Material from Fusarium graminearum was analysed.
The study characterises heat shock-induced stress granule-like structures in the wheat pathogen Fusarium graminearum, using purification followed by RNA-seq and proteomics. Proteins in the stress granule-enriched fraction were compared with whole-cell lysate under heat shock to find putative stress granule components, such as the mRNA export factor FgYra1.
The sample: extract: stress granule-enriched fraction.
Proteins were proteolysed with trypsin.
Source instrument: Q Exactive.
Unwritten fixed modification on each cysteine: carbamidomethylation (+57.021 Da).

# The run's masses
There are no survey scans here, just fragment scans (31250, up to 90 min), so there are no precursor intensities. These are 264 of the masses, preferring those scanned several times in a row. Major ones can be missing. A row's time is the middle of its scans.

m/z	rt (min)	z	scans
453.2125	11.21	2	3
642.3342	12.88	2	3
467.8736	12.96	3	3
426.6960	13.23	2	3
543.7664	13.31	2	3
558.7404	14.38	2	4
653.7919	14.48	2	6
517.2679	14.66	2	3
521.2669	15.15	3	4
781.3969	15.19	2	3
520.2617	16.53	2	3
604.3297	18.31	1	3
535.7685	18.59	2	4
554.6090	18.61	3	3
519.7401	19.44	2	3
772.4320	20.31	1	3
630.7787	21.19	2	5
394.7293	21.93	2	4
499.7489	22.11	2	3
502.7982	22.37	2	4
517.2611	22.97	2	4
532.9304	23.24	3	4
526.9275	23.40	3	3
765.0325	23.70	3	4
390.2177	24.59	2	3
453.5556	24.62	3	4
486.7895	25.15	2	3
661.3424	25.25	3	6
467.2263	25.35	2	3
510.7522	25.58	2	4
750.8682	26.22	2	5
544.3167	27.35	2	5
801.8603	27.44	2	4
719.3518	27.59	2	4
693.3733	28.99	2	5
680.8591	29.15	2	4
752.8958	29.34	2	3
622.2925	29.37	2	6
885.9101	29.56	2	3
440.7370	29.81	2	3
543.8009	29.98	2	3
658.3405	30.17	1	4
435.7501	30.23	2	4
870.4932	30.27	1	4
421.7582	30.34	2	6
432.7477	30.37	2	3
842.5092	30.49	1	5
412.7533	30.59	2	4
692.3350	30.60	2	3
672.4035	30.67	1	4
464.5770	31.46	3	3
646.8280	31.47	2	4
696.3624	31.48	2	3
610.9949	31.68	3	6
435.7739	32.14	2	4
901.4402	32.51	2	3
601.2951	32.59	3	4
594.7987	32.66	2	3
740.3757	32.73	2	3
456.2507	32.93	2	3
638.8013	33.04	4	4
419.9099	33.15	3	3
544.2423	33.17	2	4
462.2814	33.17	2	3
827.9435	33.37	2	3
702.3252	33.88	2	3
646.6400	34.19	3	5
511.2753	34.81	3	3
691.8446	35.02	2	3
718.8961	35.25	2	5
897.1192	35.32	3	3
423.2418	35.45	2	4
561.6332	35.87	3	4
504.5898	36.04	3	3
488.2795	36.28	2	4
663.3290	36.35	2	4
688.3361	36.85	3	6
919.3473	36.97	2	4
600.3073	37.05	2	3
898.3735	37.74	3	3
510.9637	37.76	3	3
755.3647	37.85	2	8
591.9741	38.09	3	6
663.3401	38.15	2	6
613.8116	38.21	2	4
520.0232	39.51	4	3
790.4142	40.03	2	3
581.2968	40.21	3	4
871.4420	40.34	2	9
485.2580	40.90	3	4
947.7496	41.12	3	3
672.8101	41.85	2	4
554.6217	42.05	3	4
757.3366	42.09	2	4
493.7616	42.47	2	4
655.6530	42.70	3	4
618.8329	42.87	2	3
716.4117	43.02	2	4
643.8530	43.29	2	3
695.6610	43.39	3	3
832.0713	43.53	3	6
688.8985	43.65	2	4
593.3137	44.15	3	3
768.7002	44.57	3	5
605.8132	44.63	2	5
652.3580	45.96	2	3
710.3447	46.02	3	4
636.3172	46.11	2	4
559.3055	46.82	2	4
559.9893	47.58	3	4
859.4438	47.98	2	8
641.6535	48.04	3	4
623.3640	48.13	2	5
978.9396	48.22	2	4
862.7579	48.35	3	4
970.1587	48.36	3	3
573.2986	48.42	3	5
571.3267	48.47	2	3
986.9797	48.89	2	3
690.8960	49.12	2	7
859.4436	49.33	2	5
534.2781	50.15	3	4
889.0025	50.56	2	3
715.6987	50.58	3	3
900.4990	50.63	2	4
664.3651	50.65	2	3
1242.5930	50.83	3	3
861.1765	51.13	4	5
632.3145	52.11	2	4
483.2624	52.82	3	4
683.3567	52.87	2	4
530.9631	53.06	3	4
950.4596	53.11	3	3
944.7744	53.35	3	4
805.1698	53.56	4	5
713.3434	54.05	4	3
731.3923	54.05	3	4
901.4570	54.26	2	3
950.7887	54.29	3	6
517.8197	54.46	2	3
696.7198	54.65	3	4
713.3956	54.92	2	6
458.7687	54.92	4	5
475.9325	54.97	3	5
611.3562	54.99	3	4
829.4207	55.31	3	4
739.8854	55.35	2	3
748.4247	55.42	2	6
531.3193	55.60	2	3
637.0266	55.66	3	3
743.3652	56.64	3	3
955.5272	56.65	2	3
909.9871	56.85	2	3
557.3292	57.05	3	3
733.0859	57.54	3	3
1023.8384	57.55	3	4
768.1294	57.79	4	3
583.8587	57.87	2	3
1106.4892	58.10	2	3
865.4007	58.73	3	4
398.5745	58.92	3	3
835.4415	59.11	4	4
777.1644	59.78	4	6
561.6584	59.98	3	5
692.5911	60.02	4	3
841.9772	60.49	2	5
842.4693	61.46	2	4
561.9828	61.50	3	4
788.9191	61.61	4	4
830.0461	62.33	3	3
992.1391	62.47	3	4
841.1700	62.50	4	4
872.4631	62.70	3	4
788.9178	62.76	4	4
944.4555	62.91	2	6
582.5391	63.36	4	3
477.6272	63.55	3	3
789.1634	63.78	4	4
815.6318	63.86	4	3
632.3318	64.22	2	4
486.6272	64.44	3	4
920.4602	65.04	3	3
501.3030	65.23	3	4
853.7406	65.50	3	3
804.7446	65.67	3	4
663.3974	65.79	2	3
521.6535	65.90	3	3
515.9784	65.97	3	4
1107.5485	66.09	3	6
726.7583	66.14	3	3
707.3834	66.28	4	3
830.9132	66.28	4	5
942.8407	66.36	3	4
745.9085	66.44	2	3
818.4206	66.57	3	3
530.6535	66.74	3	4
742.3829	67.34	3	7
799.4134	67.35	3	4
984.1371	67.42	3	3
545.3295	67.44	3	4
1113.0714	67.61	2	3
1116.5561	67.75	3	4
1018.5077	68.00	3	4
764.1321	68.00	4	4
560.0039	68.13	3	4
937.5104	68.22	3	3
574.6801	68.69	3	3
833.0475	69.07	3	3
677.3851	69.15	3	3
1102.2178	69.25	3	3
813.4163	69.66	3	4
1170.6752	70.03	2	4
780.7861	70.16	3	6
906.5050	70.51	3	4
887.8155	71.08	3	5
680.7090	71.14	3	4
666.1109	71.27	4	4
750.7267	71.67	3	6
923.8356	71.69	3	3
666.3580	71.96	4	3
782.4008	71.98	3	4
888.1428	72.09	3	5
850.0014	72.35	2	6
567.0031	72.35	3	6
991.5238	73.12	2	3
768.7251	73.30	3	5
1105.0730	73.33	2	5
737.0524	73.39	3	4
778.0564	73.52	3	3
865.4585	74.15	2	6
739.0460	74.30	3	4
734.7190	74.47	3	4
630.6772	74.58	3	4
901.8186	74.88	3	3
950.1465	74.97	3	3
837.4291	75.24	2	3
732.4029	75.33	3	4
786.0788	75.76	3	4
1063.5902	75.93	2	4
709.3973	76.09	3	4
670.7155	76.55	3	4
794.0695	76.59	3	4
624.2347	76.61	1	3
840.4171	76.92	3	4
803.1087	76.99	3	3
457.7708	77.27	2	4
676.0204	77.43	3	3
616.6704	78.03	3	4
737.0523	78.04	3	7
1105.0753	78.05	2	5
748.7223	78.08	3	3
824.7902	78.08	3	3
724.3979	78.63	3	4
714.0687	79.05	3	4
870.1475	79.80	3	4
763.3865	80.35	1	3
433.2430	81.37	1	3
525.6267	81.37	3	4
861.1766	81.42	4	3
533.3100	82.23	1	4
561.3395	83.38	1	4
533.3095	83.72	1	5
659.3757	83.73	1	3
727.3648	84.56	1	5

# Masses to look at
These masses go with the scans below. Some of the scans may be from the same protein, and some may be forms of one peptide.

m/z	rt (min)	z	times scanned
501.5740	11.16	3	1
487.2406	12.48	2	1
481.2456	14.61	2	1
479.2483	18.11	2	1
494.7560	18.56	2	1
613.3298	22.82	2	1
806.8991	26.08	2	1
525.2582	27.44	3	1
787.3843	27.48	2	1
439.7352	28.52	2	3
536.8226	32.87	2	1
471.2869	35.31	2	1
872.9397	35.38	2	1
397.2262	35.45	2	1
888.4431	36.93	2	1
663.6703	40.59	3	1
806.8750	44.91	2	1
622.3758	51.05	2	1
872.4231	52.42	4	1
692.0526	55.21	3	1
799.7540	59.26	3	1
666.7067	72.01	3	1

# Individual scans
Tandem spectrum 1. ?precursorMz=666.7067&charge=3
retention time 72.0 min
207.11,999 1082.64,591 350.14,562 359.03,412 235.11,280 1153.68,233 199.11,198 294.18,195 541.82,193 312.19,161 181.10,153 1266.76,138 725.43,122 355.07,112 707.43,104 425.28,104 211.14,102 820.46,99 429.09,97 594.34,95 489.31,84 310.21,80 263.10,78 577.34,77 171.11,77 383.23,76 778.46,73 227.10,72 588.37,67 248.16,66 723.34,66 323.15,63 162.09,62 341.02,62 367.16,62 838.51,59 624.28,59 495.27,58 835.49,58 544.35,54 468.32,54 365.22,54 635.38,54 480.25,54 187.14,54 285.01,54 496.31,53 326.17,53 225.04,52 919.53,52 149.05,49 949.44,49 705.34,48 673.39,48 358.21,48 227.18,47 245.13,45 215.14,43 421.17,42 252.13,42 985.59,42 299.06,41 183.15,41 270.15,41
Peaks accounted for: 248.16 is y2 +TK, 489.31 is y4 +IQ, 588.37 is y5 +V, 725.43 is y6 +H, 838.51 is y7 +L, 985.59 is y8 +F, 1082.64 is y9 +P, 541.82 is y9++, 1153.68 is y10 +A, 577.34 is y10++, 1266.76 is y11 +L, 235.11 is b2 +SF, 350.14 is b3 +D, 421.17 is b4 +A, 358.21 is y3-H2O, 207.11 is a2, 171.11 is internal-PT-CO, 181.10 is internal-PT-H2O, 187.14 is internal-TI-CO, 199.11 is internal-PT, 215.14 is internal-TI, 227.18 is internal-IL, 245.13 is internal-PF, 252.13 is internal-APT-H2O, 263.10 is internal-FD, 270.15 is internal-APT, 294.18 is internal-PTI-H2O, 312.19 is internal-PTI, 383.23 is internal-APTI, 425.28 is internal-PTIL, 495.27 is internal-PFLH, 594.34 is internal-PFLHV, 707.43 is internal-PFLHVI
Candidate sequences: {"SFDAPTILAPFLHVIQTK": 0.99}
Probable co-eluting peptide: GHQVNSVPEVPLVIDSAVFEAAAIAK (4+), giving 323.15 is b3, 544.35 is y6, 673.39 is y7, 820.46 is y8, 919.53 is y9

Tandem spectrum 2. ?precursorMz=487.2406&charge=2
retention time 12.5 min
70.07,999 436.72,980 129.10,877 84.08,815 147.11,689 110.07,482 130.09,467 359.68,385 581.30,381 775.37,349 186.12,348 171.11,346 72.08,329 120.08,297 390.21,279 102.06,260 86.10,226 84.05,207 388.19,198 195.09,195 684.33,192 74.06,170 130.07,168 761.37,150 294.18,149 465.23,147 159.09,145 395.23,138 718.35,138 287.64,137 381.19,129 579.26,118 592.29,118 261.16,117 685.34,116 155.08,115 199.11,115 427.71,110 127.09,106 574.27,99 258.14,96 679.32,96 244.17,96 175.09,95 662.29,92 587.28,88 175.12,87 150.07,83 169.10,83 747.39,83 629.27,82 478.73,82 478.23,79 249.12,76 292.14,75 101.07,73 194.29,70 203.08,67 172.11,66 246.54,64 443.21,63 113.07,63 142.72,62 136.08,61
Peaks accounted for: 147.11 is y1 +K, 294.18 is y2 +F, 395.23 is y3 +T, 581.30 is y5 +GE, 718.35 is y6 +H, 359.68 is y6++, 775.37 is y7 +G, 388.19 is y7++, 436.72 is y8++ +P, 199.11 is b2 +TP, 579.26 is b6, 129.10 is y1-H2O, 130.09 is y1-NH3, 427.71 is y8-H2O++, 662.29 is b7-H2O, 74.06 is a1, 171.11 is a2, 478.23 is prec-H2O++, 478.73 is prec-NH3++, 127.09 is internal-PG-CO, 155.08 is internal-PG, 195.09 is internal-GH, 249.12 is internal-TF, 292.14 is internal-PGH, 70.07 is imm(P), 84.05 is imm(E-H2O), 84.08 is imm(K-NH3), 102.06 is imm(E), 110.07 is imm(H), 120.08 is imm(F)
Candidate sequences: {"TPGHGETFK": 0.99}

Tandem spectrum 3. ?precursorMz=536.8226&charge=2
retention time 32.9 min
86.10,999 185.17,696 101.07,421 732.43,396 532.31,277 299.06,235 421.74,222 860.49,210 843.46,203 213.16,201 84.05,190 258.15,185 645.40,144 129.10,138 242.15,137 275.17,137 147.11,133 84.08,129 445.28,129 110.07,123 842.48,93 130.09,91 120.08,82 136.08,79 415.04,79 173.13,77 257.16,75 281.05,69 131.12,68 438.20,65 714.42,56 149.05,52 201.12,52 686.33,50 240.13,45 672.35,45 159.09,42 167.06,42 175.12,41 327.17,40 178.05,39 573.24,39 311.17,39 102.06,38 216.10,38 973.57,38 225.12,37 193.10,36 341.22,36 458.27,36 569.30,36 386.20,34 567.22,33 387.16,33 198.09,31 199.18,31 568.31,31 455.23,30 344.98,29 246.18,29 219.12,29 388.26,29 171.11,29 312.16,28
Peaks accounted for: 147.11 is y1 +K, 275.17 is y2 +Q, 388.26 is y3 +L, 445.28 is y4 +G, 532.31 is y5 +S, 645.40 is y6 +L, 732.43 is y7 +S, 860.49 is y8 +Q, 973.57 is y9 +L, 213.16 is b2 +VL, 341.22 is b3 +Q, 129.10 is y1-H2O, 130.09 is y1-NH3, 257.16 is y2-H2O, 258.15 is y2-NH3, 714.42 is y7-H2O, 842.48 is y8-H2O, 843.46 is y8-NH3, 421.74 is y8-H2O++, 185.17 is a2, 171.11 is internal-GL, 173.13 is internal-SL-CO, 198.09 is internal-QS-H2O, 201.12 is internal-SL, 216.10 is internal-QS, 242.15 is internal-LQ, 386.20 is internal-SGLQ, 84.05 is imm(Q-NH3), 84.08 is imm(K-NH3), 86.10 is imm(L/I), 101.07 is imm(Q)
Candidate sequences: {"VLQSLSGLQK": 0.99}

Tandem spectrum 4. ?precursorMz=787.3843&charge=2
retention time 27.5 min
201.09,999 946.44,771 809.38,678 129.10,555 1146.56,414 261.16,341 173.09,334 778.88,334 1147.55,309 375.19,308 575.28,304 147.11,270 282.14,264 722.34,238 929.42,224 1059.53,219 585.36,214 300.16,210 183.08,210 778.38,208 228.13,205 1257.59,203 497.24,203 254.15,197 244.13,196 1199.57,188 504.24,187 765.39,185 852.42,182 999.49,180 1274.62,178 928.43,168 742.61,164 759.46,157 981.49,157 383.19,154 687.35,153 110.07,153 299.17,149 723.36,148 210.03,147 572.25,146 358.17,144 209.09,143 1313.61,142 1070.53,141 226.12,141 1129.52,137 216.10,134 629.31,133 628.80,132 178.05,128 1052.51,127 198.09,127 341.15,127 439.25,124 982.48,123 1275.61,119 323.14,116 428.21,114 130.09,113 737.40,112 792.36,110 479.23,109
Peaks accounted for: 147.11 is y1 +K, 261.16 is y2 +N, 375.19 is y3 +N, 504.24 is y4 +E, 575.28 is y5 +A, 722.34 is y6 +F, 809.38 is y7 +S, 946.44 is y8 +H, 1059.53 is y9 +L, 1146.56 is y10 +S, 1274.62 is y11 +Q, 687.35 is y12++ +V, 201.09 is b2 +EA, 300.16 is b3 +V, 428.21 is b4 +Q, 765.39 is b7 +SLH, 383.19 is b7++, 852.42 is b8 +S, 999.49 is b9 +F, 1070.53 is b10 +A, 1199.57 is b11 +E, 1313.61 is b12 +N, 129.10 is y1-H2O, 130.09 is y1-NH3, 244.13 is y2-NH3, 358.17 is y3-NH3, 792.36 is y7-NH3, 928.43 is y8-H2O, 929.42 is y8-NH3, 1129.52 is y10-NH3, 1257.59 is y11-NH3, 628.80 is y11-H2O++, 629.31 is y11-NH3++, 183.08 is b2-H2O, 282.14 is b3-H2O, 497.24 is b5-H2O, 981.49 is b9-H2O, 982.48 is b9-NH3, 1052.51 is b10-H2O, 173.09 is a2, 737.40 is a7, 778.38 is prec-H2O++, 778.88 is prec-NH3++, 198.09 is internal-QS-H2O, 216.10 is internal-QS, 228.13 is internal-VQ, 299.17 is internal-AVQ, 110.07 is imm(H)
Candidate sequences: {"EAVQSLHSFAENNK": 0.99}

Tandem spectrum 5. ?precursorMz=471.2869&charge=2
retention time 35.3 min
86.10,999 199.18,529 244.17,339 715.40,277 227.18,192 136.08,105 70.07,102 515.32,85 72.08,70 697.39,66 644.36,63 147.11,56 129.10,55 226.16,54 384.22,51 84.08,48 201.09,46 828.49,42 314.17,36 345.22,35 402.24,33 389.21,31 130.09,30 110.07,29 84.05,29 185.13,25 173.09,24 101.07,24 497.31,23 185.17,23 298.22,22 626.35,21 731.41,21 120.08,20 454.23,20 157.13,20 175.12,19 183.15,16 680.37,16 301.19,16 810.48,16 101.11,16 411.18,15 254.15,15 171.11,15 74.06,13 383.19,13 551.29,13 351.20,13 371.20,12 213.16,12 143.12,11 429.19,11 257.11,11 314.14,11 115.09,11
Peaks accounted for: 147.11 is y1 +K, 244.17 is y2 +P, 345.22 is y3 +T, 402.24 is y4 +G, 515.32 is y5 +L, 644.36 is y6 +E, 715.40 is y7 +A, 828.49 is y8 +L, 227.18 is b2 +IL, 298.22 is b3 +A, 129.10 is y1-H2O, 130.09 is y1-NH3, 226.16 is y2-H2O, 384.22 is y4-H2O, 497.31 is y5-H2O, 626.35 is y6-H2O, 314.17 is y6-NH3++, 697.39 is y7-H2O, 810.48 is y8-H2O, 199.18 is a2, 143.12 is internal-LG-CO, 157.13 is internal-LA-CO, 171.11 is internal-LG, 173.09 is internal-AE-CO, 185.13 is internal-LA, 201.09 is internal-AE, 371.20 is internal-AELG, 70.07 is imm(P), 74.06 is imm(T), 84.05 is imm(E-H2O), 84.08 is imm(K-NH3), 86.10 is imm(L/I), 101.11 is imm(K)
Candidate sequences: {"ILAELGTPK": 0.99}

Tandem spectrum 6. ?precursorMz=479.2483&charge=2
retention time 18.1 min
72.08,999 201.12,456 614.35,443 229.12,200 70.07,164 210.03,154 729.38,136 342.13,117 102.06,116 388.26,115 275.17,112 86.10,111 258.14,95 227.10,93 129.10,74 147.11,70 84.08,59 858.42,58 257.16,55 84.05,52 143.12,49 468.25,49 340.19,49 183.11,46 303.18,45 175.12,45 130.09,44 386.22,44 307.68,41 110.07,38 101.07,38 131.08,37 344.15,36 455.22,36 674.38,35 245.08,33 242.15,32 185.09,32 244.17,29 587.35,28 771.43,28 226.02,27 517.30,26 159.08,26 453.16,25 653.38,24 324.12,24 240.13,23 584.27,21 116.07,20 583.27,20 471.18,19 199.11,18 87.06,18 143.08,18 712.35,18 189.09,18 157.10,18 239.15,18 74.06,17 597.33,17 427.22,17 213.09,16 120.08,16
Peaks accounted for: 147.11 is y1 +K, 275.17 is y2 +Q, 388.26 is y3 +I, 517.30 is y4 +E, 614.35 is y5 +P, 307.68 is y5++, 729.38 is y6 +D, 858.42 is y7 +E, 229.12 is b2 +VE, 344.15 is b3 +D, 129.10 is y1-H2O, 130.09 is y1-NH3, 257.16 is y2-H2O, 258.14 is y2-NH3, 597.33 is y5-NH3, 712.35 is y6-NH3, 201.12 is a2, 185.09 is internal-DP-CO, 199.11 is internal-PE-CO, 213.09 is internal-DP, 227.10 is internal-PE, 242.15 is internal-IQ, 245.08 is internal-ED, 324.12 is internal-EDP-H2O, 340.19 is internal-PEI, 342.13 is internal-EDP, 455.22 is internal-DPEI, 468.25 is internal-PEIQ, 471.18 is internal-EDPE, 70.07 is imm(P), 72.08 is imm(V), 84.05 is imm(E-H2O), 84.08 is imm(K-NH3), 86.10 is imm(L/I), 101.07 is imm(Q), 102.06 is imm(E)
Candidate sequences: {"VEDPEIQK": 0.99}

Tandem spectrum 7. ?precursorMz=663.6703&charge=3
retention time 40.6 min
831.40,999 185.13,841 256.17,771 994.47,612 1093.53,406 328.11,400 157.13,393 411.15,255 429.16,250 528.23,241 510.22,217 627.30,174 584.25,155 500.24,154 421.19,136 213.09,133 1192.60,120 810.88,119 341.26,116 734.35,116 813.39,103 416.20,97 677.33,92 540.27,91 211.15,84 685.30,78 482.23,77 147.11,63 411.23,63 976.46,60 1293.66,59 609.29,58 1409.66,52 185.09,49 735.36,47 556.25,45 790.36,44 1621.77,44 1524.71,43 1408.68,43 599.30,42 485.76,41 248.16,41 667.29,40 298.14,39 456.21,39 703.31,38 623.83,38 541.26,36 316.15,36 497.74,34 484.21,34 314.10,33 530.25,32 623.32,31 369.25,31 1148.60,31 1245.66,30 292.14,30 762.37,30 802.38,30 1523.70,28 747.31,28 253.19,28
Peaks accounted for: 147.11 is y1 +K, 248.16 is y2 +T, 411.23 is y3 +Y, 540.27 is y4 +E, 677.33 is y5 +H, 734.35 is y6 +G, 831.40 is y7 +P, 416.20 is y7++, 994.47 is y8 +Y, 497.74 is y8++, 1093.53 is y9 +V, 1192.60 is y10 +V, 1293.66 is y11 +T, 1408.68 is y12 +D, 1523.70 is y13 +D, 762.37 is y13++, 810.88 is y14++ +P, 185.13 is b2 +LA, 256.17 is b3 +A, 369.25 is b4 +L, 813.39 is y7-H2O, 976.46 is y8-H2O, 802.38 is y14-NH3++, 157.13 is a2, 341.26 is a4, 185.09 is internal-PD-CO, 211.15 is internal-LP, 213.09 is internal-PD, 292.14 is internal-PGH, 298.14 is internal-DTV-H2O, 316.15 is internal-DTV, 328.11 is internal-PDD, 421.19 is internal-PGHE, 429.16 is internal-PDDT, 528.23 is internal-PDDTV, 584.25 is internal-PGHEY, 627.30 is internal-PDDTVV, 685.30 is internal-PGHEYT, 1524.71 is y13 isotope
Candidate sequences: {"LAALPDDTVVYPGHEYTK": 0.99}

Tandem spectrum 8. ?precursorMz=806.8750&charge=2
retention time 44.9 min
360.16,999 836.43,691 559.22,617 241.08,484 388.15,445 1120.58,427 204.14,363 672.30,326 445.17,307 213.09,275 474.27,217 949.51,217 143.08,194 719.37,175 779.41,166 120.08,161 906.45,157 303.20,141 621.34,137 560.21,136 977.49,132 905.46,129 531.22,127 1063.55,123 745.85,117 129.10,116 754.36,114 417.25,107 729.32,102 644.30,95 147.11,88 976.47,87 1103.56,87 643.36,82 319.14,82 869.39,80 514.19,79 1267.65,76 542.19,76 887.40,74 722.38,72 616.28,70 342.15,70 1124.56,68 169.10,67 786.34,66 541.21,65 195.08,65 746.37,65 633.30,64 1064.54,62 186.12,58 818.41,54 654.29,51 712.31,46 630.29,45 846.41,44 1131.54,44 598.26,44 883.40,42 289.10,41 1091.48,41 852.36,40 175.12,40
Peaks accounted for: no ion series assigned
Candidate sequences: no confident match

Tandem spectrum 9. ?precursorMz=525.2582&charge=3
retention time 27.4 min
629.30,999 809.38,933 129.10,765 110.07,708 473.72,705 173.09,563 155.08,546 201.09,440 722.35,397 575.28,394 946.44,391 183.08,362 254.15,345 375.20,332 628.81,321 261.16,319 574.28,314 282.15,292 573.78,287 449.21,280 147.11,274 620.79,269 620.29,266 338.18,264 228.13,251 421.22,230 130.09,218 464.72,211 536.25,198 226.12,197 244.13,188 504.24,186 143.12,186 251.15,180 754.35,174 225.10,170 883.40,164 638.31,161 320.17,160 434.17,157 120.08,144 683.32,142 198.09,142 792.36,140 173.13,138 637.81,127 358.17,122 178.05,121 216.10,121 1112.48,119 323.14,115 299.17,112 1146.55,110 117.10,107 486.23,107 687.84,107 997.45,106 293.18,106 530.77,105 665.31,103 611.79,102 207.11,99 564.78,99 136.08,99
Same neutral mass as scan 4, in a different charge state and at about the same time. The peaks in common include scan 4's y2, y3, y4, y5, y6, y7, y8 and y10.
Peaks accounted for: 147.11 is y1 +K, 261.16 is y2 +N, 375.20 is y3 +N, 504.24 is y4 +E, 575.28 is y5 +A, 722.35 is y6 +F, 809.38 is y7 +S, 946.44 is y8 +H, 473.72 is y8++, 1146.55 is y10 +SL, 573.78 is y10++, 637.81 is y11++ +Q, 201.09 is b2 +EA, 129.10 is y1-H2O, 130.09 is y1-NH3, 244.13 is y2-NH3, 358.17 is y3-NH3, 486.23 is y4-H2O, 792.36 is y7-NH3, 464.72 is y8-H2O++, 564.78 is y10-H2O++, 628.81 is y11-H2O++, 629.30 is y11-NH3++, 183.08 is b2-H2O, 282.15 is b3-H2O, 173.09 is a2, 198.09 is internal-QS-H2O, 216.10 is internal-QS, 225.10 is internal-HS, 228.13 is internal-VQ, 251.15 is internal-LH, 299.17 is internal-AVQ, 320.17 is internal-SLH-H2O, 338.18 is internal-SLH, 110.07 is imm(H), 120.08 is imm(F), 574.28 is y10++ isotope, 638.31 is y11++ isotope
Candidate sequences: {"EAVQSLHSFAENNK": 0.99}

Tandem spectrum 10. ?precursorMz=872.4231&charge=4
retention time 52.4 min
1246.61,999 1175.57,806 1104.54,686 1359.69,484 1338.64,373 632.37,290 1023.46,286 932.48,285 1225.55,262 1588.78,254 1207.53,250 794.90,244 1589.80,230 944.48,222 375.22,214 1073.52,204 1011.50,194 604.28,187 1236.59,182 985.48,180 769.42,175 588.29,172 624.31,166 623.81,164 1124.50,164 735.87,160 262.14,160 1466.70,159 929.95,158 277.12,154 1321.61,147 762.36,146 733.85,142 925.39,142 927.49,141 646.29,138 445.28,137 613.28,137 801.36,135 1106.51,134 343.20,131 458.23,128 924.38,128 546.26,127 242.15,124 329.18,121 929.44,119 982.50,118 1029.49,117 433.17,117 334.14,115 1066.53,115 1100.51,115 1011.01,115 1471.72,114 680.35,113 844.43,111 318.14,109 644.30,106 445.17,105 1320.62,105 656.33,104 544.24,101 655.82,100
Peaks accounted for: 262.14 is y2 +DK, 375.22 is y3 +L, 632.37 is y6 +SAV, 769.42 is y7 +H, 932.48 is y8 +Y, 1104.54 is y10 +GD, 1175.57 is y11 +A, 588.29 is y11++, 1246.61 is y12 +A, 623.81 is y12++, 1359.69 is y13 +I, 680.35 is y13++, 1588.78 is y15 +TQ, 794.90 is y15++, 844.43 is y16++ +V, 982.50 is y18++ +FE, 1011.01 is y19++ +G, 318.14 is b3 +GPY, 433.17 is b4 +D, 924.38 is b8, 1023.46 is b9 +V, 1124.50 is b10 +T, 1225.55 is b11 +T, 613.28 is b11++, 1338.64 is b12 +L, 1466.70 is b13 +Q, 733.85 is b13++, 762.36 is b14++ +G, 458.23 is y8-NH3++, 1029.49 is y9-H2O, 735.87 is y14-NH3++, 1066.53 is y20-NH3++, 1207.53 is b11-H2O, 604.28 is b11-H2O++, 1320.62 is b12-H2O, 1321.61 is b12-NH3, 242.15 is internal-LQ, 277.12 is internal-FE, 329.18 is internal-VTQ, 334.14 is internal-GFE, 343.20 is internal-TLQ, 624.31 is y12++ isotope, 1011.50 is y19++ isotope
Candidate sequences: {"GPYDQPHEVTTLQGFEVTQIAAGDYHSAVLDK": 0.99}

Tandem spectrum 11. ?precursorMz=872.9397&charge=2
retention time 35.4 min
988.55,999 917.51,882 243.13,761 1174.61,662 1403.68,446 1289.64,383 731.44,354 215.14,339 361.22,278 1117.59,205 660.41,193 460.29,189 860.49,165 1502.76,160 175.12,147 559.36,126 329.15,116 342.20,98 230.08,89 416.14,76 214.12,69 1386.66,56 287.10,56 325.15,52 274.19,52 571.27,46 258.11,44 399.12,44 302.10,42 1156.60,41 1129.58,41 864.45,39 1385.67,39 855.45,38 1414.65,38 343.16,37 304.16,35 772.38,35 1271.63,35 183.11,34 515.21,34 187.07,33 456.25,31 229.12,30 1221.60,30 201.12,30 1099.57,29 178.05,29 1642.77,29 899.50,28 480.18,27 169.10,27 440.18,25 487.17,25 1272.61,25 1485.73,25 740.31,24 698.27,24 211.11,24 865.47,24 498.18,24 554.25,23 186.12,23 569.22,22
Peaks accounted for: 175.12 is y1 +R, 274.19 is y2 +V, 361.22 is y3 +S, 460.29 is y4 +V, 559.36 is y5 +V, 660.41 is y6 +T, 731.44 is y7 +A, 860.49 is y8 +E, 917.51 is y9 +G, 988.55 is y10 +A, 1117.59 is y11 +E, 1174.61 is y12 +G, 1289.64 is y13 +D, 1403.68 is y14 +N, 1502.76 is y15 +V, 243.13 is b2 +IE, 342.20 is b3 +V, 456.25 is b4 +N, 571.27 is b5 +D, 899.50 is y9-H2O, 1156.60 is y12-H2O, 1271.63 is y13-H2O, 1272.61 is y13-NH3, 1385.67 is y14-H2O, 1386.66 is y14-NH3, 1485.73 is y15-NH3, 554.25 is b5-NH3, 740.31 is b7-NH3, 215.14 is a2, 183.11 is internal-TV-H2O, 186.12 is internal-VN-CO, 187.07 is internal-GE, 201.12 is internal-TV, 211.11 is internal-EV-H2O, 214.12 is internal-VN, 229.12 is internal-EV, 230.08 is internal-ND, 258.11 is internal-GEA, 287.10 is internal-NDG, 302.10 is internal-DGE, 325.15 is internal-EVN-H2O, 329.15 is internal-VND, 343.16 is internal-EVN, 416.14 is internal-NDGE
Candidate sequences: {"IEVNDGEAGEATVVSVR": 0.99}

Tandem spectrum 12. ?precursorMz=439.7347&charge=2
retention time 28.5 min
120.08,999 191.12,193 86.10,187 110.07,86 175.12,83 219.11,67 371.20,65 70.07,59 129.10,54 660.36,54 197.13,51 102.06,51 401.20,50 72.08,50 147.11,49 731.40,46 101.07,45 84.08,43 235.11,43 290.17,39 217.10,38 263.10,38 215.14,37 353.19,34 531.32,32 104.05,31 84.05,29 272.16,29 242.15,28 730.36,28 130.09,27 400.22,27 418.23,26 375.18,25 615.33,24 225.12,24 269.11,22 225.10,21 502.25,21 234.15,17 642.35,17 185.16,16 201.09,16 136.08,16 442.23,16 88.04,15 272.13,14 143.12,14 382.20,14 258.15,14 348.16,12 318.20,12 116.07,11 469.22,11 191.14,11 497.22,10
Peaks accounted for: no ion series assigned
Candidate sequences: no confident match

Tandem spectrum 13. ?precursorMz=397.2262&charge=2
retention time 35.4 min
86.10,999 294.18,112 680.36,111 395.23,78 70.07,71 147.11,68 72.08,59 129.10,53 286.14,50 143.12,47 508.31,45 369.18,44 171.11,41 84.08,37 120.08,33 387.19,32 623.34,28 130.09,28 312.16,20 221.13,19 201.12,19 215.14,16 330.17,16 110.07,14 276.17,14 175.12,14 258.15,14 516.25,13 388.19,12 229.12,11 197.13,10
Peaks accounted for: 147.11 is y1 +K, 294.18 is y2 +F, 395.23 is y3 +T, 508.31 is y4 +I, 623.34 is y5 +D, 680.36 is y6 +G, 171.11 is b2 +LG, 286.14 is b3 +D, 129.10 is y1-H2O, 130.09 is y1-NH3, 276.17 is y2-H2O, 143.12 is a2, 258.15 is a3, 197.13 is internal-IT-H2O, 201.12 is internal-DI-CO, 215.14 is internal-IT, 229.12 is internal-DI, 312.16 is internal-DIT-H2O, 330.17 is internal-DIT, 387.19 is internal-GDIT, 84.08 is imm(K-NH3), 86.10 is imm(L/I), 120.08 is imm(F)
Candidate sequences: {"LGDITFK": 0.99}

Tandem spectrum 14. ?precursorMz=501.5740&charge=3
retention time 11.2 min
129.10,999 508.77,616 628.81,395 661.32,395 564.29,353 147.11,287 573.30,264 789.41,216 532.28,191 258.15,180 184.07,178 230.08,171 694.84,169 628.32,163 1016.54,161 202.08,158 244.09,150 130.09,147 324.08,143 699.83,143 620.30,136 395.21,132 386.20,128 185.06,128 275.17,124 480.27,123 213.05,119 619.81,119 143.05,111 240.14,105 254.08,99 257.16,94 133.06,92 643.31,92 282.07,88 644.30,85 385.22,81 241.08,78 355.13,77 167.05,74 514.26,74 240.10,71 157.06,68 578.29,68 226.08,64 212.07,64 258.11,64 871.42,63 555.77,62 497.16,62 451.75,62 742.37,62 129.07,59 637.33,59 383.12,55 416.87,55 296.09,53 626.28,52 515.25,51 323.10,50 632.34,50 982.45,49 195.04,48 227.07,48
Peaks accounted for: 147.11 is y1 +K, 275.17 is y2 +Q, 532.28 is y4 +EQ, 661.32 is y5 +E, 789.41 is y6 +K, 395.21 is y6++, 451.75 is y7++ +L, 480.27 is y8++ +G, 1016.54 is y9 +G, 508.77 is y9++, 573.30 is y10++ +E, 637.33 is y11++ +Q, 694.84 is y12++ +D, 230.08 is b2 +ND, 129.10 is y1-H2O, 130.09 is y1-NH3, 257.16 is y2-H2O, 258.15 is y2-NH3, 385.22 is y3-H2O, 386.20 is y3-NH3, 514.26 is y4-H2O, 515.25 is y4-NH3, 643.31 is y5-H2O, 644.30 is y5-NH3, 564.29 is y10-H2O++, 628.32 is y11-H2O++, 628.81 is y11-NH3++, 212.07 is b2-H2O, 213.05 is b2-NH3, 202.08 is a2, 240.10 is internal-QE-H2O, 244.09 is internal-DQ, 258.11 is internal-QE
Candidate sequences: {"NDQEGGLKEEQQK": 0.99}

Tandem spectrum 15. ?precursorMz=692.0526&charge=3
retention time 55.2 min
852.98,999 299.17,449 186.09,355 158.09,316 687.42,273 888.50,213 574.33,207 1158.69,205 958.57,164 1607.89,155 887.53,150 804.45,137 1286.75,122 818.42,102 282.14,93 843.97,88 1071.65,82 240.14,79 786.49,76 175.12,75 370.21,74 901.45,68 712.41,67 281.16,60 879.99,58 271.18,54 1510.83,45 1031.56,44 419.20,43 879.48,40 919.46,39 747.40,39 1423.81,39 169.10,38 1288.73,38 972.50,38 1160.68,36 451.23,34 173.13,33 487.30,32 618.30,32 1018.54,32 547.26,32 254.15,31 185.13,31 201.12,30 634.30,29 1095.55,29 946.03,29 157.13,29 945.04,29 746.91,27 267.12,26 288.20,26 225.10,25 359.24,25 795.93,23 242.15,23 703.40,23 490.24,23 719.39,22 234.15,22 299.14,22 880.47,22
Peaks accounted for: 175.12 is y1 +R, 288.20 is y2 +L, 359.24 is y3 +A, 487.30 is y4 +Q, 574.33 is y5 +S, 687.42 is y6 +L, 786.49 is y7 +V, 887.53 is y8 +T, 958.57 is y9 +A, 1071.65 is y10 +L, 1158.69 is y11 +S, 1286.75 is y12 +Q, 1423.81 is y13 +H, 712.41 is y13++, 1510.83 is y14 +S, 1607.89 is y15 +P, 804.45 is y15++, 852.98 is y16++ +P, 888.50 is y17++ +A, 945.04 is y18++ +I, 186.09 is b2 +NA, 299.17 is b3 +I, 370.21 is b4 +A, 703.40 is y13-H2O++, 746.91 is y14-H2O++, 795.93 is y15-NH3++, 843.97 is y16-H2O++, 879.99 is y17-NH3++, 281.16 is b3-H2O, 282.14 is b3-NH3, 158.09 is a2, 271.18 is a3, 157.13 is internal-AI-CO, 169.10 is internal-AP, 173.13 is internal-SL-CO, 185.13 is internal-AI, 201.12 is internal-SL, 225.10 is internal-SH, 419.20 is internal-PPSH, 547.26 is internal-PPSHQ, 634.30 is internal-PPSHQS
Candidate sequences: {"NAIAPPSHQSLATVLSQALR": 0.99}

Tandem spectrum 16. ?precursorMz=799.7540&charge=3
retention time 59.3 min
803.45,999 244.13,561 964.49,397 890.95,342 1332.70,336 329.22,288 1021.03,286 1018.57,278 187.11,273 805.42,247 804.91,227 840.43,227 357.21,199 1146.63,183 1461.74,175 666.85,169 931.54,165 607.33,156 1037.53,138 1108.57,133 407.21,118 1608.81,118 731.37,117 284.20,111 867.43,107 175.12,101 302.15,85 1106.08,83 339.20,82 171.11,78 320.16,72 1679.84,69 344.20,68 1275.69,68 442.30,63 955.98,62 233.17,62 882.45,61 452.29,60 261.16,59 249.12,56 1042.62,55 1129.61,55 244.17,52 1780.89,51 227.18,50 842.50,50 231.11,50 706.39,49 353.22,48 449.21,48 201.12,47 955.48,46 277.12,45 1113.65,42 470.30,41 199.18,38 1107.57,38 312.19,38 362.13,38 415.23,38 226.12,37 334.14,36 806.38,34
Peaks accounted for: 175.12 is y1 +R, 407.21 is y3 +TM, 607.33 is y5 +SI, 706.39 is y6 +V, 803.45 is y7 +P, 931.54 is y8 +K, 1018.57 is y9 +S, 1146.63 is y10 +Q, 1275.69 is y11 +E, 1332.70 is y12 +G, 666.85 is y12++, 1461.74 is y13 +E, 731.37 is y13++, 1608.81 is y14 +F, 804.91 is y14++, 1679.84 is y15 +A, 840.43 is y15++, 1780.89 is y16 +T, 890.95 is y16++, 964.49 is y17++ +F, 1021.03 is y18++ +L, 1106.08 is y20++ +GI, 187.11 is b2 +SV, 244.13 is b3 +G, 357.21 is b4 +I, 470.30 is b5 +L, 1129.61 is y10-NH3, 955.48 is y17-H2O++, 955.98 is y17-NH3++, 226.12 is b3-H2O, 339.20 is b4-H2O, 452.29 is b5-H2O, 329.22 is a4, 442.30 is a5, 171.11 is internal-GI, 199.18 is internal-IL-CO, 201.12 is internal-SI, 227.18 is internal-IL, 231.11 is internal-FT-H2O, 233.17 is internal-LF-CO, 249.12 is internal-FT, 261.16 is internal-LF, 277.12 is internal-FE, 284.20 is internal-GIL, 302.15 is internal-FTA-H2O, 320.16 is internal-FTA, 334.14 is internal-FEG, 449.21 is internal-TAFE
Candidate sequences: {"SVGILFTAFEGEQSKPVSITMR": 0.99}

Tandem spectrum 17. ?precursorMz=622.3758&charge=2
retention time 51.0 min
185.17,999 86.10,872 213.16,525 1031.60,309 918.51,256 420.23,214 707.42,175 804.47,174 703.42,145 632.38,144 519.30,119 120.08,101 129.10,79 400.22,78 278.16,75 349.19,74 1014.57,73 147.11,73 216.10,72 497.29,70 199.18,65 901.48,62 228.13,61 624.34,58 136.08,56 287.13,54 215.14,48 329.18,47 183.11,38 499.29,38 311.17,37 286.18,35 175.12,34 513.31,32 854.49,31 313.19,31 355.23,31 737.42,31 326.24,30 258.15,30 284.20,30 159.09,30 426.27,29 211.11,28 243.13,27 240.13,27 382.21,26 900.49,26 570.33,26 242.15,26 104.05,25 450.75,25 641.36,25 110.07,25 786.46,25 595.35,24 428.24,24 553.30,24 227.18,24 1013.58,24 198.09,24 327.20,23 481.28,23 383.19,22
Peaks accounted for: 147.11 is y1 +K, 278.16 is y2 +M, 349.19 is y3 +A, 420.23 is y4 +A, 519.30 is y5 +V, 632.38 is y6 +L, 703.42 is y7 +A, 804.47 is y8 +T, 918.51 is y9 +N, 1031.60 is y10 +L, 213.16 is b2 +VI, 326.24 is b3 +L, 129.10 is y1-H2O, 786.46 is y8-H2O, 901.48 is y9-NH3, 450.75 is y9-H2O++, 1013.58 is y10-H2O, 1014.57 is y10-NH3, 595.35 is b6-NH3, 185.17 is a2, 198.09 is internal-NT-H2O, 199.18 is internal-IL-CO, 216.10 is internal-NT, 227.18 is internal-IL, 228.13 is internal-LN, 242.15 is internal-VAA, 284.20 is internal-ALV, 286.18 is internal-TAL, 287.13 is internal-NTA, 311.17 is internal-LNT-H2O, 329.18 is internal-LNT, 355.23 is internal-ALVA, 400.22 is internal-LNTA, 86.10 is imm(L/I), 104.05 is imm(M)
Candidate sequences: {"VILNTALVAAMK": 0.99}

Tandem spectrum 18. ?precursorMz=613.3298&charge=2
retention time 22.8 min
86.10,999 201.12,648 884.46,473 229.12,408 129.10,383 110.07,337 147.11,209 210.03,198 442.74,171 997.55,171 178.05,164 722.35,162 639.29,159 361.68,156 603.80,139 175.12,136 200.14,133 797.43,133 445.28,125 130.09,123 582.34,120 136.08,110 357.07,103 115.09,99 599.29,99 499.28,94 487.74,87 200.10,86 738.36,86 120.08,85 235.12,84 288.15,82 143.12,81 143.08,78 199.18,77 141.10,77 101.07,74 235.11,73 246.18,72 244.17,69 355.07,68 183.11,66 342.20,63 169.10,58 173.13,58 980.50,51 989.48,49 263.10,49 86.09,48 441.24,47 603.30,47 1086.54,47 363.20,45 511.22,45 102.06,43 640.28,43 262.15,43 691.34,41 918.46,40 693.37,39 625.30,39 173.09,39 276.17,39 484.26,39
Peaks accounted for: 147.11 is y1 +K, 246.18 is y2 +V, 445.28 is y4 +AQ, 582.34 is y5 +H, 797.43 is y7 +SQ, 884.46 is y8 +S, 442.74 is y8++, 997.55 is y9 +I, 499.28 is y9++, 229.12 is b2 +DL, 342.20 is b3 +I, 129.10 is y1-H2O, 130.09 is y1-NH3, 693.37 is y6-NH3, 201.12 is a2, 200.10 is internal-AQ, 86.10 is imm(L/I), 101.07 is imm(Q), 110.07 is imm(H)
Candidate sequences: {"DLISSQHAQVK": 0.99}

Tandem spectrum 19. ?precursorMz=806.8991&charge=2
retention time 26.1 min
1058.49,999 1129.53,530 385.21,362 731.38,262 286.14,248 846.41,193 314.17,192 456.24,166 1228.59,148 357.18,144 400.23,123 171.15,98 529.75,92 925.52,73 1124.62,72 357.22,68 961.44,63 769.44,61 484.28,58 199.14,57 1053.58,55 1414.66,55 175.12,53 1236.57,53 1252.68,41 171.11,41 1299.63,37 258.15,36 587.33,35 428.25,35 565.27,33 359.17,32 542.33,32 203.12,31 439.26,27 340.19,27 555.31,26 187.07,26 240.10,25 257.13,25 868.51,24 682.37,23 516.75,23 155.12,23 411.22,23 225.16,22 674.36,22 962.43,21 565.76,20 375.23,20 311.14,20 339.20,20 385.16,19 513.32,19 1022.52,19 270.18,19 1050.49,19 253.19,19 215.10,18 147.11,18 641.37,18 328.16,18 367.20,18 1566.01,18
Peaks accounted for: 175.12 is y1 +R, 587.33 is y6, 674.36 is y7 +S, 731.38 is y8 +G, 846.41 is y9 +D, 961.44 is y10 +D, 1058.49 is y11 +P, 529.75 is y11++, 1129.53 is y12 +A, 565.27 is y12++, 1228.59 is y13 +V, 1299.63 is y14 +A, 1414.66 is y15 +D, 199.14 is b2 +VV, 314.17 is b3 +D, 385.21 is b4 +A, 484.28 is b5 +V, 555.31 is b6 +A, 367.20 is b4-H2O, 171.15 is a2, 357.22 is a4, 171.11 is internal-AV, 187.07 is internal-DA, 215.10 is internal-VD, 257.13 is internal-AAN, 286.14 is internal-VDA, 339.20 is internal-AVAP, 357.18 is internal-DAVA
Candidate sequences: {"VVDAVAPDDGSGAANVR": 0.99}
Probable co-eluting peptide: VMQQAQGVQQLPQR (2+), giving 359.17 is b3, 400.23 is y3, 513.32 is y4, 641.37 is y5, 769.44 is y6, 868.51 is y7, 925.52 is y8, 1053.58 is y9, 1124.62 is y10, 1252.68 is y11

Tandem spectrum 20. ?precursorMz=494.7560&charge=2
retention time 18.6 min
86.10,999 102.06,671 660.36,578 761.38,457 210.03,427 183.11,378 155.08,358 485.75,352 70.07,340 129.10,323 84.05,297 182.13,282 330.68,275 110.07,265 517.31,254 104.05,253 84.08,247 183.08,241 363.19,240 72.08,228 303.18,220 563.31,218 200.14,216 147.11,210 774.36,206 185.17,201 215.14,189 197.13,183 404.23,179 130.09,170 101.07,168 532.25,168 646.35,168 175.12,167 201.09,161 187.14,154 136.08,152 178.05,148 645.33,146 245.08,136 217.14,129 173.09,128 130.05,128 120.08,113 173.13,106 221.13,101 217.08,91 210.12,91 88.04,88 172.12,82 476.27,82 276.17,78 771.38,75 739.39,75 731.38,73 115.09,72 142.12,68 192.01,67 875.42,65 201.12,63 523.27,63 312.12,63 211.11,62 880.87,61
Peaks accounted for: 175.12 is y1 +R, 303.18 is y2 +Q, 532.25 is y4 +ND, 645.33 is y5 +L, 875.42 is y7 +TE, 215.14 is b2 +LT, 197.13 is b2-H2O, 187.14 is a2, 485.75 is prec-H2O++, 84.05 is imm(E-H2O), 86.10 is imm(L/I), 88.04 is imm(D), 101.07 is imm(Q), 102.06 is imm(E)
Candidate sequences: {"LTELNDQR": 0.90}
Probable co-eluting peptide: QVDELQTR (2+), giving 276.17 is y2, 404.23 is y3, 517.31 is y4, 646.35 is y5, 761.38 is y6

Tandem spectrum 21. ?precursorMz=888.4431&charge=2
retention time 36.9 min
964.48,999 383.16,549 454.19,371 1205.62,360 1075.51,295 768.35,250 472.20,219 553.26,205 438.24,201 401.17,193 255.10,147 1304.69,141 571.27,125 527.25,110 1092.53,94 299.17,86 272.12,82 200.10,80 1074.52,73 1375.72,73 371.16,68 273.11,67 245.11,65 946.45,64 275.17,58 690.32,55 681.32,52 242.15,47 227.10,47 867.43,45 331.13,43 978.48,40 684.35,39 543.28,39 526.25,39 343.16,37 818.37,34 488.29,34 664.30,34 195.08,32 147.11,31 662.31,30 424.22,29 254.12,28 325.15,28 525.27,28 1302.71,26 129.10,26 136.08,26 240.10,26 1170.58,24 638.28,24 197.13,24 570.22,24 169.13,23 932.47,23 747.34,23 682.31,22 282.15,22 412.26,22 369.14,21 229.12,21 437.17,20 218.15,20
Peaks accounted for: no ion series assigned
Candidate sequences: none found

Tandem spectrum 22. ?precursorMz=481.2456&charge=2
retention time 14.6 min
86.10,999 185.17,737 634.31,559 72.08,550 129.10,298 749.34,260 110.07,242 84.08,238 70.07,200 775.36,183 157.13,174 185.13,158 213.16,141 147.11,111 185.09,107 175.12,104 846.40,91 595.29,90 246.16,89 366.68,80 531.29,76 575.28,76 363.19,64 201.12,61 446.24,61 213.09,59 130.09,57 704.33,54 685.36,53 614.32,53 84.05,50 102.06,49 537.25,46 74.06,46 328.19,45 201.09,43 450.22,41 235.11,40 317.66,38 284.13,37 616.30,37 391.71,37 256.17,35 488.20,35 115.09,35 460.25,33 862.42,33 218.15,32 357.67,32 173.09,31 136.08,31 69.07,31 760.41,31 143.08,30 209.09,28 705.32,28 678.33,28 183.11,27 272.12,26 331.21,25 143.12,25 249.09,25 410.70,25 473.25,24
Peaks accounted for: 147.11 is y1 +K, 363.19 is y3 +SE, 450.22 is y4 +S, 537.25 is y5 +S, 634.31 is y6 +P, 317.66 is y6++, 749.34 is y7 +D, 862.42 is y8 +I, 213.16 is b2 +VI, 328.19 is b3 +D, 129.10 is y1-H2O, 130.09 is y1-NH3, 616.30 is y6-H2O, 185.17 is a2, 185.09 is internal-PS, 213.09 is internal-DP, 272.12 is internal-PSS, 488.20 is internal-PSSSE, 70.07 is imm(P), 72.08 is imm(V), 84.05 is imm(E-H2O), 84.08 is imm(K-NH3), 86.10 is imm(L/I), 102.06 is imm(E)
Candidate sequences: {"VIDPSSSEK": 0.99}

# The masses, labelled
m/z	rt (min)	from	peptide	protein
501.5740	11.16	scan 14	NDQEGGLKEEQQK	Protein FMP25, mitochondrial (A0A2H3FU61)
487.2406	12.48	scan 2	TPGHGETFK	hydroxyacylglutathione hydrolase (A0A4U9FCE8)
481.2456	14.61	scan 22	VIDPSSSEK	Protein FMP25, mitochondrial (A0A2H3FU61)
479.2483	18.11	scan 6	VEDPEIQK	hydroxyacylglutathione hydrolase (A0A4U9FCE8)
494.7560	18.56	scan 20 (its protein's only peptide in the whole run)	LTELNDQR	Kinetochore protein fta4 (A0A2H3HJ64) (rests on one peptide)
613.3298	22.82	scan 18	DLISSQHAQVK	Protein FMP25, mitochondrial (A0A2H3FU61)
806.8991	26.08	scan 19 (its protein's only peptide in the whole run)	VVDAVAPDDGSGAANVR	CID domain-containing protein (A0A2H3HPY4) (rests on one peptide)
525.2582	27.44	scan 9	EAVQSLHSFAENNK	hydroxyacylglutathione hydrolase (A0A4U9FCE8)
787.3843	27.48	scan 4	EAVQSLHSFAENNK	hydroxyacylglutathione hydrolase (A0A4U9FCE8)
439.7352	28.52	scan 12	unlabelled	-
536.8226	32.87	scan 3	VLQSLSGLQK	Small-subunit processome Utp12 domain-containing protein (A0A4U9F6F4)
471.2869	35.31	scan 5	ILAELGTPK	hydroxyacylglutathione hydrolase (A0A4U9FCE8)
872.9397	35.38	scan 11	IEVNDGEAGEATVVSVR	DEAD/DEAH box helicase (A0A4U9EYC8)
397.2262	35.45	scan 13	LGDITFK	hydroxyacylglutathione hydrolase (A0A4U9FCE8)
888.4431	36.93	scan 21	unlabelled	-
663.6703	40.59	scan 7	LAALPDDTVVYPGHEYTK	hydroxyacylglutathione hydrolase (A0A4U9FCE8)
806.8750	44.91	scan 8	unlabelled	-
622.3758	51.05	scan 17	VILNTALVAAMK	DEAD/DEAH box helicase (A0A4U9EYC8)
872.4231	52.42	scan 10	GPYDQPHEVTTLQGFEVTQIAAGDYHSAVLDK	Protein FMP25, mitochondrial (A0A2H3FU61)
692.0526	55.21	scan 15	NAIAPPSHQSLATVLSQALR	Small-subunit processome Utp12 domain-containing protein (A0A4U9F6F4)
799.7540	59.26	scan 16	SVGILFTAFEGEQSKPVSITMR	DEAD/DEAH box helicase (A0A4U9EYC8)
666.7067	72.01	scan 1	SFDAPTILAPFLHVIQTK	SEC7 domain-containing protein (A0A2H3GRA8)

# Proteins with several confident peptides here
- Scans 2, 4, 5, 6, 7, 9 and 13: 6 peptides of hydroxyacylglutathione hydrolase (FUG_LOCUS122232, A0A4U9FCE8, Gibberella zeae). These scans cover residues 388-396, 411-426, 480-497, 510-523 and 543-550 of its 767 residues.
- Scans 3 and 15: 2 peptides of Small-subunit processome Utp12 domain-containing protein (FUG_LOCUS72915, A0A4U9F6F4, Gibberella zeae). These scans cover residues 133-152 and 225-234 of its 387 residues.
- Scans 10, 14, 18 and 22: 4 peptides of Protein FMP25, mitochondrial (FUG_LOCUS356288, A0A2H3FU61, Gibberella zeae). These scans cover residues 108-118, 136-144, 229-241 and 320-351 of its 605 residues.
- Scans 11, 16 and 17: 3 peptides of DEAD/DEAH box helicase (FUG_LOCUS511936, A0A4U9EYC8, Gibberella zeae). These scans cover residues 311-327, 402-413 and 422-443 of its 1688 residues.